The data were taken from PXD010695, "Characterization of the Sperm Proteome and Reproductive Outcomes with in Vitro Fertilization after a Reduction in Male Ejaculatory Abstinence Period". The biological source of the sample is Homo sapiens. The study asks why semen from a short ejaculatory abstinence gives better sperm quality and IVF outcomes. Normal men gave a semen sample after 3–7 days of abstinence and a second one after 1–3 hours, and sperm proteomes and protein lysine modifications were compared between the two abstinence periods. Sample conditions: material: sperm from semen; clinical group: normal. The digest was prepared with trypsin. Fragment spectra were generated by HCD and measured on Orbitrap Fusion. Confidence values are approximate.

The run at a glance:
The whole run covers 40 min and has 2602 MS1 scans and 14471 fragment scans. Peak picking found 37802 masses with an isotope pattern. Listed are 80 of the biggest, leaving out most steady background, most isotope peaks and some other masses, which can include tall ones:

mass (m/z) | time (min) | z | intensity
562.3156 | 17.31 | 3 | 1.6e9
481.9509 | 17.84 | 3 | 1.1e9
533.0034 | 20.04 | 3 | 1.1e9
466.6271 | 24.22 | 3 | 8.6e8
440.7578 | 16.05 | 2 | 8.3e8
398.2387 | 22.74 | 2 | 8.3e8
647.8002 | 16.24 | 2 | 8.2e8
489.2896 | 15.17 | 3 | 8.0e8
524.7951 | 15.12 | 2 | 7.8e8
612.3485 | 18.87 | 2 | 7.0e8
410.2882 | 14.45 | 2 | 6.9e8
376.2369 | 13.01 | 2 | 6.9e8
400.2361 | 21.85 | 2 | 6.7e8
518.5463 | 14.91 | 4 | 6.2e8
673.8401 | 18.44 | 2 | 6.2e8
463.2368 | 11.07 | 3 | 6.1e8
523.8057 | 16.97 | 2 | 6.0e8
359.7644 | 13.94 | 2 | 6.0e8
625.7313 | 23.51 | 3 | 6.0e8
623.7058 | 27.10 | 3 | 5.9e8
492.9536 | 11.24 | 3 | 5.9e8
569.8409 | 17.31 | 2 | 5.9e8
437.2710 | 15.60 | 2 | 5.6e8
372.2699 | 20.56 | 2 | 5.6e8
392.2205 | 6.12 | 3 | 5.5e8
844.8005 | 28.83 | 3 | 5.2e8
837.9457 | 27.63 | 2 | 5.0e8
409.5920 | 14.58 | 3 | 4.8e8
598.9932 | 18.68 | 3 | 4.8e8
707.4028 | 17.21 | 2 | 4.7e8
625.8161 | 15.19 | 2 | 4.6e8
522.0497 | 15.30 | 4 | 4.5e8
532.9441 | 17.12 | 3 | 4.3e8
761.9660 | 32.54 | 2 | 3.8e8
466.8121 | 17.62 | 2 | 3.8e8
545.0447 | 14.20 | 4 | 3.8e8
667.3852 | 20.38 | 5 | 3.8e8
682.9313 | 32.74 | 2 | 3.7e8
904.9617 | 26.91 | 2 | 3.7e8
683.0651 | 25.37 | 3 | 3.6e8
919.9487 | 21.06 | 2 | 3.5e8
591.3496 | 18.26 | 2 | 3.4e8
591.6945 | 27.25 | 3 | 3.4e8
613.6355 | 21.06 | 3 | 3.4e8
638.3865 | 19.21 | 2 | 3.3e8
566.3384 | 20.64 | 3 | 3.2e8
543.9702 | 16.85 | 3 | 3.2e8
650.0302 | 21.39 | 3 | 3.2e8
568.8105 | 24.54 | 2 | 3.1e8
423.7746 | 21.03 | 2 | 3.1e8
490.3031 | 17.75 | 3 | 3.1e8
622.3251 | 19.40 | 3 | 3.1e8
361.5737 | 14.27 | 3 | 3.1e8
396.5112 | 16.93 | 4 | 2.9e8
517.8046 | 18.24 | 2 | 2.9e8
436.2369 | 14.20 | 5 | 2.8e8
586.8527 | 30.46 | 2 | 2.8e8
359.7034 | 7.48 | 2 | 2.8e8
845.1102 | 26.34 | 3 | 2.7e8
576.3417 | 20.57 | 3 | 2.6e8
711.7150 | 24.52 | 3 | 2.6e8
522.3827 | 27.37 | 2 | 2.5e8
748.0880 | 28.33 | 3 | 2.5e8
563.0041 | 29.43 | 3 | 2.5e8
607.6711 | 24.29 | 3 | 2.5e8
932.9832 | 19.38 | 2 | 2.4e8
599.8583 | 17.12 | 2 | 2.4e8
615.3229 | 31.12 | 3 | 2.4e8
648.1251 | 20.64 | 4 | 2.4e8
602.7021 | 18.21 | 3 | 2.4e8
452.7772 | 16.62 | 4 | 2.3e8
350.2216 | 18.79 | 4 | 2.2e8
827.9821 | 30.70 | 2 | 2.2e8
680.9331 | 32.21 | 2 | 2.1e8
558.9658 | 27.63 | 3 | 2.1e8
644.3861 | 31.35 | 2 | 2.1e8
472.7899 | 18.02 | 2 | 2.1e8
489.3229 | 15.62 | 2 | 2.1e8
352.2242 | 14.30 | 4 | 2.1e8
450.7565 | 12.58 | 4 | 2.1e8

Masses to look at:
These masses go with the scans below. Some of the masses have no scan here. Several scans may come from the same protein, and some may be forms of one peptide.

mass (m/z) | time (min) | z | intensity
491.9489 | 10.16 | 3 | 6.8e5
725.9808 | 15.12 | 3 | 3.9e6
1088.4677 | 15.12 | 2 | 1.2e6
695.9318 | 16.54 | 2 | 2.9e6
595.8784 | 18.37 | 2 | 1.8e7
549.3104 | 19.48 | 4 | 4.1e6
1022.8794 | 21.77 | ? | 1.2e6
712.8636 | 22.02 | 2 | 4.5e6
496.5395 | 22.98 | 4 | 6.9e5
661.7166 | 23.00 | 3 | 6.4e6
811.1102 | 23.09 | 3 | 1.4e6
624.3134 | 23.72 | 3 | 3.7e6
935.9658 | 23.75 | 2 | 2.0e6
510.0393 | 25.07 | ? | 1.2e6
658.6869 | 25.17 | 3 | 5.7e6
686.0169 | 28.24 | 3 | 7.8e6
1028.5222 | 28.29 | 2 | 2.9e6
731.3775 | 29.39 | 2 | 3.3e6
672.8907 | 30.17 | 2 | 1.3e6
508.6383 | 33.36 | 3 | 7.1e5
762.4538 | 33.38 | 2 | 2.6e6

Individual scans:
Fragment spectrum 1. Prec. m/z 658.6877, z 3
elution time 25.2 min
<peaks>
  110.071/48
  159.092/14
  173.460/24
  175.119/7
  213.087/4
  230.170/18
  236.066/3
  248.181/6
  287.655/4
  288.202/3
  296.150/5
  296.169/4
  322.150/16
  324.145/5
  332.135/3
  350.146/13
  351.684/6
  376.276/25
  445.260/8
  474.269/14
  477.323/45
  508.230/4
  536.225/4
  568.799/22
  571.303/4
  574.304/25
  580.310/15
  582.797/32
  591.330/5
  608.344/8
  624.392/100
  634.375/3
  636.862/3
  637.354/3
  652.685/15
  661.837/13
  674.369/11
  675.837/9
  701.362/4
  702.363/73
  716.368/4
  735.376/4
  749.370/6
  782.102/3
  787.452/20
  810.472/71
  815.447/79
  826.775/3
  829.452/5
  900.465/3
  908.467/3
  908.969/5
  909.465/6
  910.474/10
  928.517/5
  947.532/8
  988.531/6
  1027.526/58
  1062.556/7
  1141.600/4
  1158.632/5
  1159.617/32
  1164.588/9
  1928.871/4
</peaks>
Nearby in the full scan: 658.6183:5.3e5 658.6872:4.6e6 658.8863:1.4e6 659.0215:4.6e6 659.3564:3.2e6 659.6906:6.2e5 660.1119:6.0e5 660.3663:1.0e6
Shortlist:
* [+229.1629]-SQEQIPN[+0.9840]HWFTK[+229.1629] | 99%
Protein: Fibrous sheath-interacting protein 2 (FSIP2, Q5CZC0)
Matched peaks:
110.07: H immonium
159.09: W immonium
213.09: PN[+0.9840] internal
230.17: whole tag
296.15: HW-CO internal
324.15: HW internal
350.15: PN[+0.9840]H internal
376.28: y1
445.26: b2
474.27: y5 2+
477.32: y2
536.23: PN[+0.9840]HW internal
571.30: y7-H2O 2+
574.30: b3
580.31: y7 2+
582.80: b8 2+
624.39: y3
652.69: prec-H2O 3+
674.37: a4
675.84: b9 2+
702.36: b4
749.37: b10 2+
787.45: a5
810.47: y4
815.45: b5
947.53: y5
1027.53: b7
1062.56: y6
1141.60: y7-H2O
1159.62: y7
1164.59: b8

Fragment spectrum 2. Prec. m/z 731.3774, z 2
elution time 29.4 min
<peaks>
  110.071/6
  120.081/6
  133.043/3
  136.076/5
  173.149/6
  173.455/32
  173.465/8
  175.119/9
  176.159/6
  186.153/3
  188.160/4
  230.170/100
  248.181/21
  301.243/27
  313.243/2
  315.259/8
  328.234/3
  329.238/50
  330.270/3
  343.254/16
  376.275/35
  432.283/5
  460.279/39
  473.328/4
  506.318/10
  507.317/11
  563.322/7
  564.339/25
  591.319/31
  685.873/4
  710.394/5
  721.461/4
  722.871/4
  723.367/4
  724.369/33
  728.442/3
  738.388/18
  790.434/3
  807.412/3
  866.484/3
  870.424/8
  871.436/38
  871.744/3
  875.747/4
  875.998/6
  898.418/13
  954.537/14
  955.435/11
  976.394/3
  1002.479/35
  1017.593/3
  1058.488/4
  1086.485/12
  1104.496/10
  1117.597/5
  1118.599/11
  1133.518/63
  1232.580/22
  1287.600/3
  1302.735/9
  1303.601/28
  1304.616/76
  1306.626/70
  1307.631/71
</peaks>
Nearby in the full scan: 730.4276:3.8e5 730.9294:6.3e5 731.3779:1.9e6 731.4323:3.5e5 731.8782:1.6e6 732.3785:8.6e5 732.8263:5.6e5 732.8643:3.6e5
Shortlist:
* [+229.1629]-VMMFC[+57.0215]GMK[+229.1629] | 99%
Protein: Cilia- and flagella-associated protein 44 (CFAP44, Q96MT7)
Matched peaks:
120.08: F immonium
133.04: C(cam) immonium
230.17: whole tag
301.24: a1
329.24: b1
376.28: y1
432.28: a2
460.28: b2
507.32: y2
563.32: a3
564.34: y3
591.32: b3
710.39: a4
722.87: prec-NH3 2+
723.37: prec-NH3 2+ M+1
724.37: y4
738.39: b4
870.42: a5
871.44: y5
898.42: b5
955.44: b6
1002.48: y6
1058.49: a7
1086.49: b7
1133.52: y7

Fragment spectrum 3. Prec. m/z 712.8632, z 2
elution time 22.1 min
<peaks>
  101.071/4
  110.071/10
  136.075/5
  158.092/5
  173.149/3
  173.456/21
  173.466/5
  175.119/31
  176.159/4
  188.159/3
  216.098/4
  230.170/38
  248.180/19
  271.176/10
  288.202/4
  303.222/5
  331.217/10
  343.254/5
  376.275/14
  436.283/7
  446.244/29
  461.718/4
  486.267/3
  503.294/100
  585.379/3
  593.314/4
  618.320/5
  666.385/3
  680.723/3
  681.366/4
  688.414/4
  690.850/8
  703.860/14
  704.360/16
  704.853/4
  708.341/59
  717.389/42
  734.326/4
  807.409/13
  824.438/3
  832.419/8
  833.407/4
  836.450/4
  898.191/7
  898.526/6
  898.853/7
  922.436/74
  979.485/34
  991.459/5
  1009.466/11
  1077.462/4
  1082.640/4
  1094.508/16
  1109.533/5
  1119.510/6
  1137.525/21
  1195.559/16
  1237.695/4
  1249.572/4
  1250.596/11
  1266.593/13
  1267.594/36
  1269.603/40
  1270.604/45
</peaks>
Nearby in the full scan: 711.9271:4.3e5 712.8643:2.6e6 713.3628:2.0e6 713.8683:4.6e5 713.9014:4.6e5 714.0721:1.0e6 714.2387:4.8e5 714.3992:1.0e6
Shortlist:
* [+229.1629]-TDFDVDSQIR | 99%
Protein: Cilia- and flagella-associated protein 44 (CFAP44, Q96MT7)
Matched peaks:
101.07: Q immonium
158.09: y1-NH3
175.12: y1
216.10: SQ internal
230.17: whole tag
271.18: y2-NH3
288.20: y2
303.22: a1
331.22: b1
446.24: b2
486.27: y4-NH3
503.29: y4
593.31: b3
618.32: y5
703.86: prec-H2O 2+
704.36: prec-H2O 2+ M+1
708.34: b4
717.39: y6
807.41: b5
832.42: y7
922.44: b6
979.49: y8
991.46: b7-H2O
1009.47: b7
1094.51: y9
1109.53: a8
1119.51: b8-H2O
1137.53: b8

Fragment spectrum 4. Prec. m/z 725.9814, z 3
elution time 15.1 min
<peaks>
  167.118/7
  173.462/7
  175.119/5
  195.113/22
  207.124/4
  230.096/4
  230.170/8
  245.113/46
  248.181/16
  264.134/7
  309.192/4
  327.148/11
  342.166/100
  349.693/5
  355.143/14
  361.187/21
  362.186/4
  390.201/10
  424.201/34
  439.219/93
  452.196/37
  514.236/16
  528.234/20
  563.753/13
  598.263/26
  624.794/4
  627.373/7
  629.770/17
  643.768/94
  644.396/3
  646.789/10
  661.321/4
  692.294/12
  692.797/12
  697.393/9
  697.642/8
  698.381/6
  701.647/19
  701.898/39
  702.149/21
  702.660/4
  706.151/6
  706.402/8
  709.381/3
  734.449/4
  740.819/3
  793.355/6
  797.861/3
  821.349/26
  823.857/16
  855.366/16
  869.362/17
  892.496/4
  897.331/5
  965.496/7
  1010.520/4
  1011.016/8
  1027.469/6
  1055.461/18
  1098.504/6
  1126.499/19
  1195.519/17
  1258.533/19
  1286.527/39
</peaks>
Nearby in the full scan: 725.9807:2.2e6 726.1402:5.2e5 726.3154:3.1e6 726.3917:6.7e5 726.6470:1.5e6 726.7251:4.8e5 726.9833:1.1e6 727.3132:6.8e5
Shortlist:
* [+229.1629]-C[+57.0215]PSSC[+57.0215]PHAC[+57.0215]PPPC[+57.0215]PPPE | 99%
Protein: Late cornified envelope-like proline-rich protein 1 (LELP1, Q5T871)
Matched peaks:
167.12: PP-CO internal
195.11: PP internal
230.17: whole tag
245.11: y2
342.17: y3
355.14: C[+57.0215]PP internal
390.20: b1
439.22: y4
452.20: C[+57.0215]PPP internal
528.23: b7 2+
563.75: b8 2+
629.77: y11 2+
643.77: b9 2+
661.32: b4
692.29: b10 2+
692.80: b10 2+ M+1
740.82: b11 2+
793.36: y7
821.35: b5
869.36: b13 2+
1027.47: a7
1055.46: b7
1098.50: a8
1126.50: b8
1258.53: y11
1286.53: b9

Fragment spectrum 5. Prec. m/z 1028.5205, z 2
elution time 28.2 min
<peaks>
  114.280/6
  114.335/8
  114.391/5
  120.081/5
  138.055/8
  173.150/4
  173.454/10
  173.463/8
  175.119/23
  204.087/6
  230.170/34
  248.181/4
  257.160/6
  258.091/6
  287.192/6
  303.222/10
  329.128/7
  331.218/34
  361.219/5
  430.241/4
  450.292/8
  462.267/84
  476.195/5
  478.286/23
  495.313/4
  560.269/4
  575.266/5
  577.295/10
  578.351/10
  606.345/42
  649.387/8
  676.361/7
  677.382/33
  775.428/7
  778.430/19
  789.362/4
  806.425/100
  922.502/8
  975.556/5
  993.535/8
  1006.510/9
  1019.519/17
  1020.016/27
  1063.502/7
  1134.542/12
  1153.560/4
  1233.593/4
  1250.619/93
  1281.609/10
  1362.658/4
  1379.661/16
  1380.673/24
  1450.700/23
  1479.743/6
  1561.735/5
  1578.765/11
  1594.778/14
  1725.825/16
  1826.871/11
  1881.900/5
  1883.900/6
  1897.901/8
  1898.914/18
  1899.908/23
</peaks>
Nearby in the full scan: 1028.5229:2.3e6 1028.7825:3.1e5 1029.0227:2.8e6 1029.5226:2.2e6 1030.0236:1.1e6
Shortlist:
* [+229.1629]-TFQAEPC[+57.0215]AFVVDTSVR | 99%
Protein: Fibrous sheath-interacting protein 2 (FSIP2, Q5CZC0)
Matched peaks:
120.08: F immonium
175.12: y1
230.17: whole tag
257.16: y2-NH3
258.09: PC[+57.0215] internal
303.22: a1
329.13: PC[+57.0215]A internal
331.22: b1
361.22: y3
450.29: a2
462.27: y4
476.20: PC[+57.0215]AF internal
478.29: b2
560.27: y5-NH3
575.27: PC[+57.0215]AFV internal
577.30: y5
578.35: a3
606.35: b3
649.39: a4
676.36: y6
677.38: b4
775.43: y7
778.43: a5
806.43: b5
922.50: y8
993.54: y9
1019.52: prec-H2O 2+
1020.02: prec-NH3 2+
1063.50: b7
1134.54: b8
1153.56: y10
1233.59: y11-NH3
1250.62: y11
1281.61: b9
1379.66: y12
1380.67: b10
1450.70: y13
1479.74: b11
1561.74: y14-NH3
1578.77: y14
1594.78: b12
1725.83: y15

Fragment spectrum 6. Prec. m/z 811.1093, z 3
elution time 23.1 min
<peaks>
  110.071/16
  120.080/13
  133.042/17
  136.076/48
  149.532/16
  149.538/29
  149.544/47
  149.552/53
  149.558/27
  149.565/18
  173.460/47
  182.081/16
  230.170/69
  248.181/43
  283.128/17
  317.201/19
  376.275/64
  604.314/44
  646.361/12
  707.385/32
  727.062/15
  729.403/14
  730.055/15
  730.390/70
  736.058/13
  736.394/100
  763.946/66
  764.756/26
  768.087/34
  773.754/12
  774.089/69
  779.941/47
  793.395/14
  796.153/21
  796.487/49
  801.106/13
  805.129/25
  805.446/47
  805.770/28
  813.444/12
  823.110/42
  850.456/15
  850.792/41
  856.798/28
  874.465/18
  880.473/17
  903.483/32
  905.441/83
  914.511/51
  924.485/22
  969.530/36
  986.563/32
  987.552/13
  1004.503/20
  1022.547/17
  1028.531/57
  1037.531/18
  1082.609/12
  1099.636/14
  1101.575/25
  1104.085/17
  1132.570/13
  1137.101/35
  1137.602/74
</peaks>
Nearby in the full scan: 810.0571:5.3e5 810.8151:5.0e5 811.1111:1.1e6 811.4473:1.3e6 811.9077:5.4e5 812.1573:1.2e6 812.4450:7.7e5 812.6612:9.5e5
Shortlist:
* [+229.1629]-SATDSVDVQSILPNRQDK[+229.1629] | 99%
Protein: Fibrous sheath-interacting protein 2 (FSIP2, Q5CZC0)
Matched peaks:
230.17: whole tag
317.20: b1
376.28: y1
604.31: b4
763.95: y11 2+
805.45: prec-NH3 3+
905.44: b7
914.51: y14 2+
969.53: y6-NH3
986.56: y6
1004.50: b8
1022.55: y16 2+
1028.53: b17 2+
1082.61: y7-NH3
1099.64: y7
1132.57: b9

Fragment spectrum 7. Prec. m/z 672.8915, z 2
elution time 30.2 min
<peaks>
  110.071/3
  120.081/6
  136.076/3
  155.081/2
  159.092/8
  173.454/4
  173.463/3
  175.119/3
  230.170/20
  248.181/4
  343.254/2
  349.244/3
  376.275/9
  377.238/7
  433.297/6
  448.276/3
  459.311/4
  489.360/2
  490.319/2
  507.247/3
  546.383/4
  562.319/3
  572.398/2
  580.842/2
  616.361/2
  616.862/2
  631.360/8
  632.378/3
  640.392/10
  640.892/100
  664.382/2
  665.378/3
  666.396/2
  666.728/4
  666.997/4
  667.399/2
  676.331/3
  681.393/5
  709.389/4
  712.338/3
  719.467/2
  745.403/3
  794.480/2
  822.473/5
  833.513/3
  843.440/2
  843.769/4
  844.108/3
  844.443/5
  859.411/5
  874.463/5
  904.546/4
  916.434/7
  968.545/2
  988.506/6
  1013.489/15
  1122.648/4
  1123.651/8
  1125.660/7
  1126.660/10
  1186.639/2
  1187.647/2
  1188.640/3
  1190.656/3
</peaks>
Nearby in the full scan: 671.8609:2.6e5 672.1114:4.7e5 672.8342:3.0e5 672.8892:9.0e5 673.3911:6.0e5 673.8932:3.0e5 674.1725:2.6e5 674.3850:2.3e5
Shortlist:
* [+229.1629]-FANFLM[+15.9949]K[+229.1629] | 90%
Protein: Cilia- and flagella-associated protein 44 (CFAP44, Q96MT7)
Matched peaks:
120.08: F immonium
230.17: whole tag
349.24: a1
376.28: y1
377.24: b1
448.28: b2
459.31: y2-CH4SO
562.32: b3
572.40: y3-CH4SO
640.89: prec-CH4SO 2+
664.38: prec-NH3 2+
681.39: a4
709.39: b4
719.47: y4-CH4SO
794.48: a5
822.47: b5
833.51: y5-CH4SO
904.55: y6-CH4SO
968.55: y6

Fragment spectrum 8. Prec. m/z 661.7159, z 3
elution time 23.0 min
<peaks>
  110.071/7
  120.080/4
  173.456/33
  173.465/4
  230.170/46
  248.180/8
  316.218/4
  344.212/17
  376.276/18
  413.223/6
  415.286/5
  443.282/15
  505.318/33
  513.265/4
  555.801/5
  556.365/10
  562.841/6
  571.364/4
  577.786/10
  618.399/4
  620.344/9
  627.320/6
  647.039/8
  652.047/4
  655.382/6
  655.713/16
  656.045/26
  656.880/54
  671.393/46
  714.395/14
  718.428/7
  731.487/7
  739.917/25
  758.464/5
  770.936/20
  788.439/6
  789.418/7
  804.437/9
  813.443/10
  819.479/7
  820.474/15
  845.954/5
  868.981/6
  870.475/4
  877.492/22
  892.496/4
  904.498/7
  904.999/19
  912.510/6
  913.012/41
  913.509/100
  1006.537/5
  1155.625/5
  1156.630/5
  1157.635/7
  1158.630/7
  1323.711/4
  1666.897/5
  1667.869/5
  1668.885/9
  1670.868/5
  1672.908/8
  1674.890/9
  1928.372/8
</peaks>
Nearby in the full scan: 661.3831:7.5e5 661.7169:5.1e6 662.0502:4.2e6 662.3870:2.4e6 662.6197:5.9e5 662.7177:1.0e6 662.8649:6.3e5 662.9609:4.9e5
Shortlist:
* [+229.1629]-NVLDSTFK[+229.1629]DEK[+229.1629] | 99%
Protein: Fibrous sheath-interacting protein 2 (FSIP2, Q5CZC0)
Matched peaks:
120.08: F immonium
230.17: whole tag
316.22: a1
344.21: b1
376.28: y1
415.29: a2
443.28: b2
505.32: y2
556.37: b3
562.84: y5 2+
620.34: y3
655.71: prec-H2O 3+
656.05: prec-NH3 3+
656.88: y7 2+
671.39: b4
714.40: y8 2+
739.92: b9 2+
770.94: y9 2+
804.44: b10 2+
820.47: y10 2+
1006.54: b7

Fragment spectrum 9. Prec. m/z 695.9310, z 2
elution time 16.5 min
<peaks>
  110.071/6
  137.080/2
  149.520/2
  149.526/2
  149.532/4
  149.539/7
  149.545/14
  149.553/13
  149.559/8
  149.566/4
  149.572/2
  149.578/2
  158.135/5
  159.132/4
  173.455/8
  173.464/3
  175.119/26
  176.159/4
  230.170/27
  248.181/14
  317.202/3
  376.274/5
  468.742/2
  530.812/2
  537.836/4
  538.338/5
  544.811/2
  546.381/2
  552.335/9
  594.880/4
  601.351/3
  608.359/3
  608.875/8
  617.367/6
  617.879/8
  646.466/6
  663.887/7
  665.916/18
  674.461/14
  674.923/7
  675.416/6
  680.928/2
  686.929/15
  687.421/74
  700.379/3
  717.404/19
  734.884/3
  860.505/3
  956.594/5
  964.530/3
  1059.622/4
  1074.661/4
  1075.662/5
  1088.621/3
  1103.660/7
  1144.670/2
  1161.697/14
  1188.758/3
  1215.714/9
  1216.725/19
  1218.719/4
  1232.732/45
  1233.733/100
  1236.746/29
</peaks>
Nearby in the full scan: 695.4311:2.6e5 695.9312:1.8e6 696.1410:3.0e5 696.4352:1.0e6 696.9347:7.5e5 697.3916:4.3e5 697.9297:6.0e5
Shortlist:
* [+229.1629]-SK[+229.1629]PGQFIR | 98%
Protein: Na(+)/H(+) exchange regulatory cofactor NHE-RF1 (NHERF1, O14745)
Matched peaks:
175.12: y1
230.17: whole tag
317.20: b1
537.84: y7 2+
538.34: y7 2+ M+1
552.34: b6 2+
608.88: b7 2+
646.47: a2
674.46: b2
686.93: prec-H2O 2+
687.42: prec-NH3 2+
700.38: y6-NH3
717.40: y6
956.59: b5
1074.66: y7
1075.66: a6
1103.66: b6

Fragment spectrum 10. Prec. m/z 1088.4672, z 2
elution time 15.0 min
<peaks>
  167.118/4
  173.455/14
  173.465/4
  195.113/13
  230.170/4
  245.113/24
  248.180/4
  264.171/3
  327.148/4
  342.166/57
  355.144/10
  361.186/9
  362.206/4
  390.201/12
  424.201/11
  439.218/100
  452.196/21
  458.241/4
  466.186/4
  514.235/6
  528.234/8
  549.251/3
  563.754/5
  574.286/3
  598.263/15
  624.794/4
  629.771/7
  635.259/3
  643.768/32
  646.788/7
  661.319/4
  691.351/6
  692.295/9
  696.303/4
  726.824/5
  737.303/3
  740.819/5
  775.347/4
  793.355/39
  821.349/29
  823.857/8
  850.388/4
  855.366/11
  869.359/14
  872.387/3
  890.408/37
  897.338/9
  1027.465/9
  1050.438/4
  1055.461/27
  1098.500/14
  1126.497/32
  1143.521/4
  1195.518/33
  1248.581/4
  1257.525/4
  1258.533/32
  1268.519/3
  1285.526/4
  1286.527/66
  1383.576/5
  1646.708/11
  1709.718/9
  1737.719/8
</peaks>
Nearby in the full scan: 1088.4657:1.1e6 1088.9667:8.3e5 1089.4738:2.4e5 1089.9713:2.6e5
The same neutral mass as scan 4, at another charge and at about the same time. Recurring here: that scan's b11 2+, b13 2+, y2, y3, y4, y7, y11 and y11 2+.
Shortlist:
* [+229.1629]-C[+57.0215]PSSC[+57.0215]PHAC[+57.0215]PPPC[+57.0215]PPPE | 99%
Protein: Late cornified envelope-like proline-rich protein 1 (LELP1, Q5T871)
Matched peaks:
167.12: PP-CO internal
195.11: PP internal
230.17: whole tag
245.11: y2
342.17: y3
355.14: C[+57.0215]PP internal
362.21: a1
390.20: b1
439.22: y4
452.20: C[+57.0215]PPP internal
466.19: C[+57.0215]PHA internal
549.25: PPPC[+57.0215]P internal
563.75: b8 2+
574.29: b3
629.77: y11 2+
643.77: b9 2+
661.32: b4
692.30: b10 2+
696.30: y6
740.82: b11 2+
775.35: y7-H2O
793.36: y7
821.35: b5
869.36: b13 2+
890.41: y8
1027.47: a7
1050.44: y9
1055.46: b7
1098.50: a8
1126.50: b8
1258.53: y11
1268.52: b9-H2O
1286.53: b9
1383.58: b10
1709.72: a13
1737.72: b13

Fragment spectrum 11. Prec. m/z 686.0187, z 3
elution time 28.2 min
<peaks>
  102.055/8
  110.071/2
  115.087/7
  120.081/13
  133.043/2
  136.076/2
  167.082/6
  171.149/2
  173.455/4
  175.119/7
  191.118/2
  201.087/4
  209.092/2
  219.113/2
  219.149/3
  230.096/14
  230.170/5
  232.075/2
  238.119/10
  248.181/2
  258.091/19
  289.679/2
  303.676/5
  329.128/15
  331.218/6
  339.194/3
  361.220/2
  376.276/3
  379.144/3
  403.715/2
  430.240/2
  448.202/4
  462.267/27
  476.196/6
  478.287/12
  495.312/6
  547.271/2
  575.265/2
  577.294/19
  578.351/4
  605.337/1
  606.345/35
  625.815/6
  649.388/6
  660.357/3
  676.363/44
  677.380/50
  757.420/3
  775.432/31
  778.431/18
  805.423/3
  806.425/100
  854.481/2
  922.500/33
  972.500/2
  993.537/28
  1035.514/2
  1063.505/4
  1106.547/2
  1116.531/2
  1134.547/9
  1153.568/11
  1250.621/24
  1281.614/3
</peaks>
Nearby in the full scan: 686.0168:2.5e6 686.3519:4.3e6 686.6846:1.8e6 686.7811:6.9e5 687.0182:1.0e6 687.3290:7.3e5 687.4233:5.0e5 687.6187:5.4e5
The same neutral mass as scan 5, at another charge and at about the same time. Recurring here: that scan's y4, y5, y6, y7, y8, y9, y10 and y11.
Shortlist:
* [+229.1629]-TFQAEPC[+57.0215]AFVVDTSVR | 99%
Protein: Fibrous sheath-interacting protein 2 (FSIP2, Q5CZC0)
Matched peaks:
102.06: E immonium
120.08: F immonium
133.04: C(cam) immonium
175.12: y1
191.12: AF-CO internal
201.09: AE internal
219.11: AF internal
230.10: PC[+57.0215]-CO internal
230.17: whole tag
232.08: C[+57.0215]A internal
258.09: PC[+57.0215] internal
329.13: PC[+57.0215]A internal
331.22: b1
361.22: y3
379.14: C[+57.0215]AF internal
462.27: y4
476.20: PC[+57.0215]AF internal
478.29: b2
575.27: PC[+57.0215]AFV internal
577.29: y5
578.35: a3
606.35: b3
625.82: y11 2+
649.39: a4
660.36: b4-NH3
676.36: y6
677.38: b4
757.42: y7-H2O
775.43: y7
778.43: a5
806.43: b5
922.50: y8
993.54: y9
1035.51: a7
1063.51: b7
1106.55: a8
1116.53: b8-H2O
1134.55: b8
1153.57: y10
1250.62: y11
1281.61: b9

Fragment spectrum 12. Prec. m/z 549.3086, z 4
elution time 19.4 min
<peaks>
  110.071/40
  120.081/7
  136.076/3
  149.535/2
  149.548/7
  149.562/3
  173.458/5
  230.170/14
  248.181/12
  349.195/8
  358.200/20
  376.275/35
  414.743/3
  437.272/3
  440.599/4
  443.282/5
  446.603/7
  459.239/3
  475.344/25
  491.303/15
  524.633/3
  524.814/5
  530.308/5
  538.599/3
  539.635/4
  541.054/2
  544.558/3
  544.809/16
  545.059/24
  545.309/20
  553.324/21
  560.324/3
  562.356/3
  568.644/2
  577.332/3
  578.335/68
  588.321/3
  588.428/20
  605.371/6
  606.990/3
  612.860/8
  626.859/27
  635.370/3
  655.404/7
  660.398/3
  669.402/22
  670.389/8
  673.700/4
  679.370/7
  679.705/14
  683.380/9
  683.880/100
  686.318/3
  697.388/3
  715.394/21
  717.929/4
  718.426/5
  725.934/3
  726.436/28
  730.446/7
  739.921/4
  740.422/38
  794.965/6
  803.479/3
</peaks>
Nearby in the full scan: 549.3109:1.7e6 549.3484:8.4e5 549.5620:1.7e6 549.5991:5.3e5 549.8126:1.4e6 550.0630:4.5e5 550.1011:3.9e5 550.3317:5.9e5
Shortlist:
* [+229.1629]-K[+229.1629]GPSGYGFNLHSDK[+229.1629] | 99%
Protein: Na(+)/H(+) exchange regulatory cofactor NHE-RF1 (NHERF1, O14745)
Matched peaks:
110.07: H immonium
120.08: F immonium
136.08: Y immonium
230.17: whole tag
349.20: y4-H2O 2+
358.20: y4 2+
376.28: y1
414.74: y5 2+
443.28: b5 2+
491.30: y2
524.81: b6 2+
539.64: b11 3+
544.81: prec-H2O 4+
545.06: prec-NH3 4+
545.31: prec-NH3 4+ M+1
553.32: b7 2+
560.32: y3-H2O
568.64: b12 3+
578.34: y3
606.99: b13 3+
626.86: b8 2+
683.88: b9 2+
697.39: y4-H2O
715.39: y4
740.42: b10 2+

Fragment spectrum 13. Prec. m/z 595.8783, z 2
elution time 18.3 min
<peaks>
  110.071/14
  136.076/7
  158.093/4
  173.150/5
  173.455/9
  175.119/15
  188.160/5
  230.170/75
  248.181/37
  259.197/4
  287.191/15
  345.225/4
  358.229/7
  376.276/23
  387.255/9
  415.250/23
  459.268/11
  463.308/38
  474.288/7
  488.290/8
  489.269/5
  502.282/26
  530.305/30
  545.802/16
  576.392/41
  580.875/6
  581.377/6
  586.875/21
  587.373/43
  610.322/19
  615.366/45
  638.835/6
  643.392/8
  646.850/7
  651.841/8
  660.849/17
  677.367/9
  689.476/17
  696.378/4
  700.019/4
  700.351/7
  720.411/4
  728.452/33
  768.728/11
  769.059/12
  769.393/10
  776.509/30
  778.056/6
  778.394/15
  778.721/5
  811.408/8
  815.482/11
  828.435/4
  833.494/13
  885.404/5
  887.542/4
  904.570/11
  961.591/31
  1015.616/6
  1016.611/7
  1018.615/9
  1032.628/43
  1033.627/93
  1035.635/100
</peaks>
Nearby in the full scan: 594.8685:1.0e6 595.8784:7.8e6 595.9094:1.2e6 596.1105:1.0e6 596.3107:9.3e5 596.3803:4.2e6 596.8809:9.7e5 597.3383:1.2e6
Shortlist:
* [+229.1629]-GQSIISK[+229.1629] | 99%
Protein: Fibrous sheath-interacting protein 2 (FSIP2, Q5CZC0)
Matched peaks:
230.17: whole tag
259.20: a1
287.19: b1
376.28: y1
387.26: a2
415.25: b2
463.31: y2
474.29: a3
502.28: b3
576.39: y3
586.88: prec-H2O 2+
587.37: a4
615.37: b4
689.48: y4
728.45: b5
776.51: y5
815.48: b6
887.54: y6-NH3
904.57: y6

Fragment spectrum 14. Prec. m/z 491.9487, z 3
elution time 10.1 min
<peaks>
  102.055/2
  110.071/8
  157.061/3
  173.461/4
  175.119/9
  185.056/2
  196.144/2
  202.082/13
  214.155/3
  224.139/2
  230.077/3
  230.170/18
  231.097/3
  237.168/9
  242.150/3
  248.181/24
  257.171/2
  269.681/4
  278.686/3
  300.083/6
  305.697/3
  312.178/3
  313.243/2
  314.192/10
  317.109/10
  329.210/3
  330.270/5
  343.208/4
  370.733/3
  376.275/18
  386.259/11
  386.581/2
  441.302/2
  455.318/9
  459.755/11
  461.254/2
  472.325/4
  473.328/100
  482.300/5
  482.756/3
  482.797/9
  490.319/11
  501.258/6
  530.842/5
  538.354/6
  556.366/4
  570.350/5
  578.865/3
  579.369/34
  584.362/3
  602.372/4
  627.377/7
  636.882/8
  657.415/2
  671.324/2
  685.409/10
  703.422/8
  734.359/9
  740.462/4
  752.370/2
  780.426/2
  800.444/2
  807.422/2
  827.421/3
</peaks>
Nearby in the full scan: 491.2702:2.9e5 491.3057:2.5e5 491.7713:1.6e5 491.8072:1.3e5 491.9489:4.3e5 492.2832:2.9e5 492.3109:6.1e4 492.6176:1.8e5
Shortlist:
* SNDPK[+229.1629]TEPK[+229.1629] | 99%
Protein: Late cornified envelope-like proline-rich protein 1 (LELP1, Q5T871)
Matched peaks:
102.06: E immonium
185.06: b2-NH3
202.08: b2
230.08: ND internal
230.17: whole tag
231.10: TE internal
237.17: y2 2+
300.08: b3-NH3
317.11: b3
343.21: y4-H2O 2+
376.28: y1
386.58: y6 3+
455.32: y2-H2O
473.33: y2
501.26: b7 2+
530.84: y5 2+
538.35: PK[+229.1629]T-H2O internal
556.37: PK[+229.1629]T internal
579.37: y6 2+
584.36: y3-H2O
602.37: y3
636.88: y7 2+
685.41: y4-H2O
703.42: y4

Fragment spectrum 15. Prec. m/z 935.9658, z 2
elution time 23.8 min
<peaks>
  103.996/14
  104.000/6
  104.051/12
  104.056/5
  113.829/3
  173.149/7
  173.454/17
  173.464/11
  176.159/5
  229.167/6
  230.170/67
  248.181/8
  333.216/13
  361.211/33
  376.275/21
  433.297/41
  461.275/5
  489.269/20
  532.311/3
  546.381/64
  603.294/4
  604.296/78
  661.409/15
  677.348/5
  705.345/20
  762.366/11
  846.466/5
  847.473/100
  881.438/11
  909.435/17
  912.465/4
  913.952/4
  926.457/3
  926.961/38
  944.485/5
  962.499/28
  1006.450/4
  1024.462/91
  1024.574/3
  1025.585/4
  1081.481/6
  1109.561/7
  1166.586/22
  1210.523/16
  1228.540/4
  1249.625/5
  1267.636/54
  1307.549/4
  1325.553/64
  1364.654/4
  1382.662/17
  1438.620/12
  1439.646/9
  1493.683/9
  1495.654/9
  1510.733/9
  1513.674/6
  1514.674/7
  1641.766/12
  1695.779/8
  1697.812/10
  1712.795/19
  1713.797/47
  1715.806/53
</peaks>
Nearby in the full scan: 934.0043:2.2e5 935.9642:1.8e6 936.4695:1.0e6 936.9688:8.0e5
Shortlist:
* [+229.1629]-MQDTGFN[+0.9840]GEDIGK[+229.1629] | 99%
Protein: Fibrous sheath-interacting protein 2 (FSIP2, Q5CZC0)
Matched peaks:
104.05: M immonium
230.17: whole tag
333.22: a1
361.21: b1
376.28: y1
433.30: y2
461.28: a2
489.27: b2
546.38: y3
604.30: b3
661.41: y4
677.35: a4
705.35: b4
762.37: b5
847.47: y6
881.44: a6
909.44: b6
926.96: prec-H2O 2+
944.49: y7-H2O
962.50: y7
1006.45: b7-H2O
1024.46: b7
1081.48: b8
1109.56: y8
1166.59: y9
1210.52: b9
1249.63: y10-H2O
1267.64: y10
1307.55: b10-H2O
1325.55: b10
1364.65: y11-H2O
1382.66: y11
1493.68: y12-NH3
1495.65: b12
1510.73: y12

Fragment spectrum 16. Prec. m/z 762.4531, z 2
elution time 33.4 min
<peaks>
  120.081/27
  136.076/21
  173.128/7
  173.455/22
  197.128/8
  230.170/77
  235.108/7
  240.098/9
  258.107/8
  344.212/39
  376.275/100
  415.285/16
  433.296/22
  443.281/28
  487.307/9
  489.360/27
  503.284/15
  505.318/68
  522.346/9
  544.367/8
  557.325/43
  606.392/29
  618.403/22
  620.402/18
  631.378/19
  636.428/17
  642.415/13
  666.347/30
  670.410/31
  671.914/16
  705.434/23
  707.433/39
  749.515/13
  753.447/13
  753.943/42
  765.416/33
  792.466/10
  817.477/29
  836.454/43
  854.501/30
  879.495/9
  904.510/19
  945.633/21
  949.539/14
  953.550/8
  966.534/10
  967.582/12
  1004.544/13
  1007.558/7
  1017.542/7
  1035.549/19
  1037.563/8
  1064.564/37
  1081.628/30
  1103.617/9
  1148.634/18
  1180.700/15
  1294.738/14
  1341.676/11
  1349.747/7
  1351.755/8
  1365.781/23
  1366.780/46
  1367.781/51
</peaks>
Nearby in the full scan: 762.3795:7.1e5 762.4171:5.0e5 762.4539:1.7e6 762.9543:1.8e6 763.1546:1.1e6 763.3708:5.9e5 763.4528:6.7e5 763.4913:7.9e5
Shortlist:
* [+229.1629]-NVNLFSMIK[+229.1629] | 99%
Protein: Cilia- and flagella-associated protein 44 (CFAP44, Q96MT7)
Matched peaks:
120.08: F immonium
230.17: whole tag
235.11: FS internal
344.21: b1
376.28: y1
415.29: a2
443.28: b2
489.36: y2
557.33: b3
620.40: y3
642.42: a4
670.41: b4
707.43: y4
753.45: prec-H2O 2+
753.94: prec-NH3 2+
817.48: b5
854.50: y5
904.51: b6
967.58: y6
1007.56: a7
1017.54: b7-H2O
1035.55: b7
1081.63: y7
1148.63: b8
1180.70: y8

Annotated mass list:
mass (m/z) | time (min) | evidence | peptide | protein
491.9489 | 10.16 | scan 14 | SNDPK[+229.1629]TEPK[+229.1629] | LELP1
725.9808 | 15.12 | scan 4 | [+229.1629]-C[+57.0215]PSSC[+57.0215]PHAC[+57.0215]PPPC[+57.0215]PPPE | LELP1
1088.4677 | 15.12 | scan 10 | [+229.1629]-C[+57.0215]PSSC[+57.0215]PHAC[+57.0215]PPPC[+57.0215]PPPE | LELP1
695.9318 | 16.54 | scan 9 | [+229.1629]-SK[+229.1629]PGQFIR | NHERF1
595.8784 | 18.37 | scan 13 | [+229.1629]-GQSIISK[+229.1629] | FSIP2
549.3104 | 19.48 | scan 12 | [+229.1629]-K[+229.1629]GPSGYGFNLHSDK[+229.1629] | NHERF1
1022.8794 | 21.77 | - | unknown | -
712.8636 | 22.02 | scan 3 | [+229.1629]-TDFDVDSQIR | CFAP44
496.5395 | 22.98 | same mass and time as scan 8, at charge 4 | [+229.1629]-NVLDSTFK[+229.1629]DEK[+229.1629] | FSIP2
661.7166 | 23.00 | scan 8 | [+229.1629]-NVLDSTFK[+229.1629]DEK[+229.1629] | FSIP2
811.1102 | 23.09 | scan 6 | [+229.1629]-SATDSVDVQSILPNRQDK[+229.1629] | FSIP2
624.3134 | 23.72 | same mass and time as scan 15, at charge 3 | [+229.1629]-MQDTGFN[+0.9840]GEDIGK[+229.1629] | FSIP2
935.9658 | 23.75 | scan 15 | [+229.1629]-MQDTGFN[+0.9840]GEDIGK[+229.1629] | FSIP2
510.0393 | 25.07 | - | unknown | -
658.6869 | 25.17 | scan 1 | [+229.1629]-SQEQIPN[+0.9840]HWFTK[+229.1629] | FSIP2
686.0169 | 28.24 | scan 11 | [+229.1629]-TFQAEPC[+57.0215]AFVVDTSVR | FSIP2
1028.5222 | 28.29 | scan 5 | [+229.1629]-TFQAEPC[+57.0215]AFVVDTSVR | FSIP2
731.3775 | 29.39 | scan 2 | [+229.1629]-VMMFC[+57.0215]GMK[+229.1629] | CFAP44
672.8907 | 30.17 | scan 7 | [+229.1629]-FANFLM[+15.9949]K[+229.1629] | CFAP44
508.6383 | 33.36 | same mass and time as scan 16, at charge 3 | [+229.1629]-NVNLFSMIK[+229.1629] | CFAP44
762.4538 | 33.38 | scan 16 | [+229.1629]-NVNLFSMIK[+229.1629] | CFAP44

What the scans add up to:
- Scans 1, 5, 6, 8, 11, 13 and 15: 6 peptides of Fibrous sheath-interacting protein 2 (FSIP2, Q5CZC0). These scans cover residues 306-318, 578-593, 619-625, 1014-1024, 1027-1038 and 1385-1402 of its 6907 residues.
- Scans 2, 3, 7 and 16: 4 peptides of Cilia- and flagella-associated protein 44 (CFAP44, Q96MT7). These scans cover residues 422-430, 819-826, 978-987 and 1481-1487 of its 1854 residues.
- Scans 4, 10 and 14: 2 peptides of Late cornified envelope-like proline-rich protein 1 (LELP1, Q5T871). These scans cover residues 9-17 and 82-98 of its 98 residues.
- Scans 9 and 12: 2 peptides of Na(+)/H(+) exchange regulatory cofactor NHE-RF1 (NHERF1, O14745). These scans cover residues 159-180 of its 358 residues.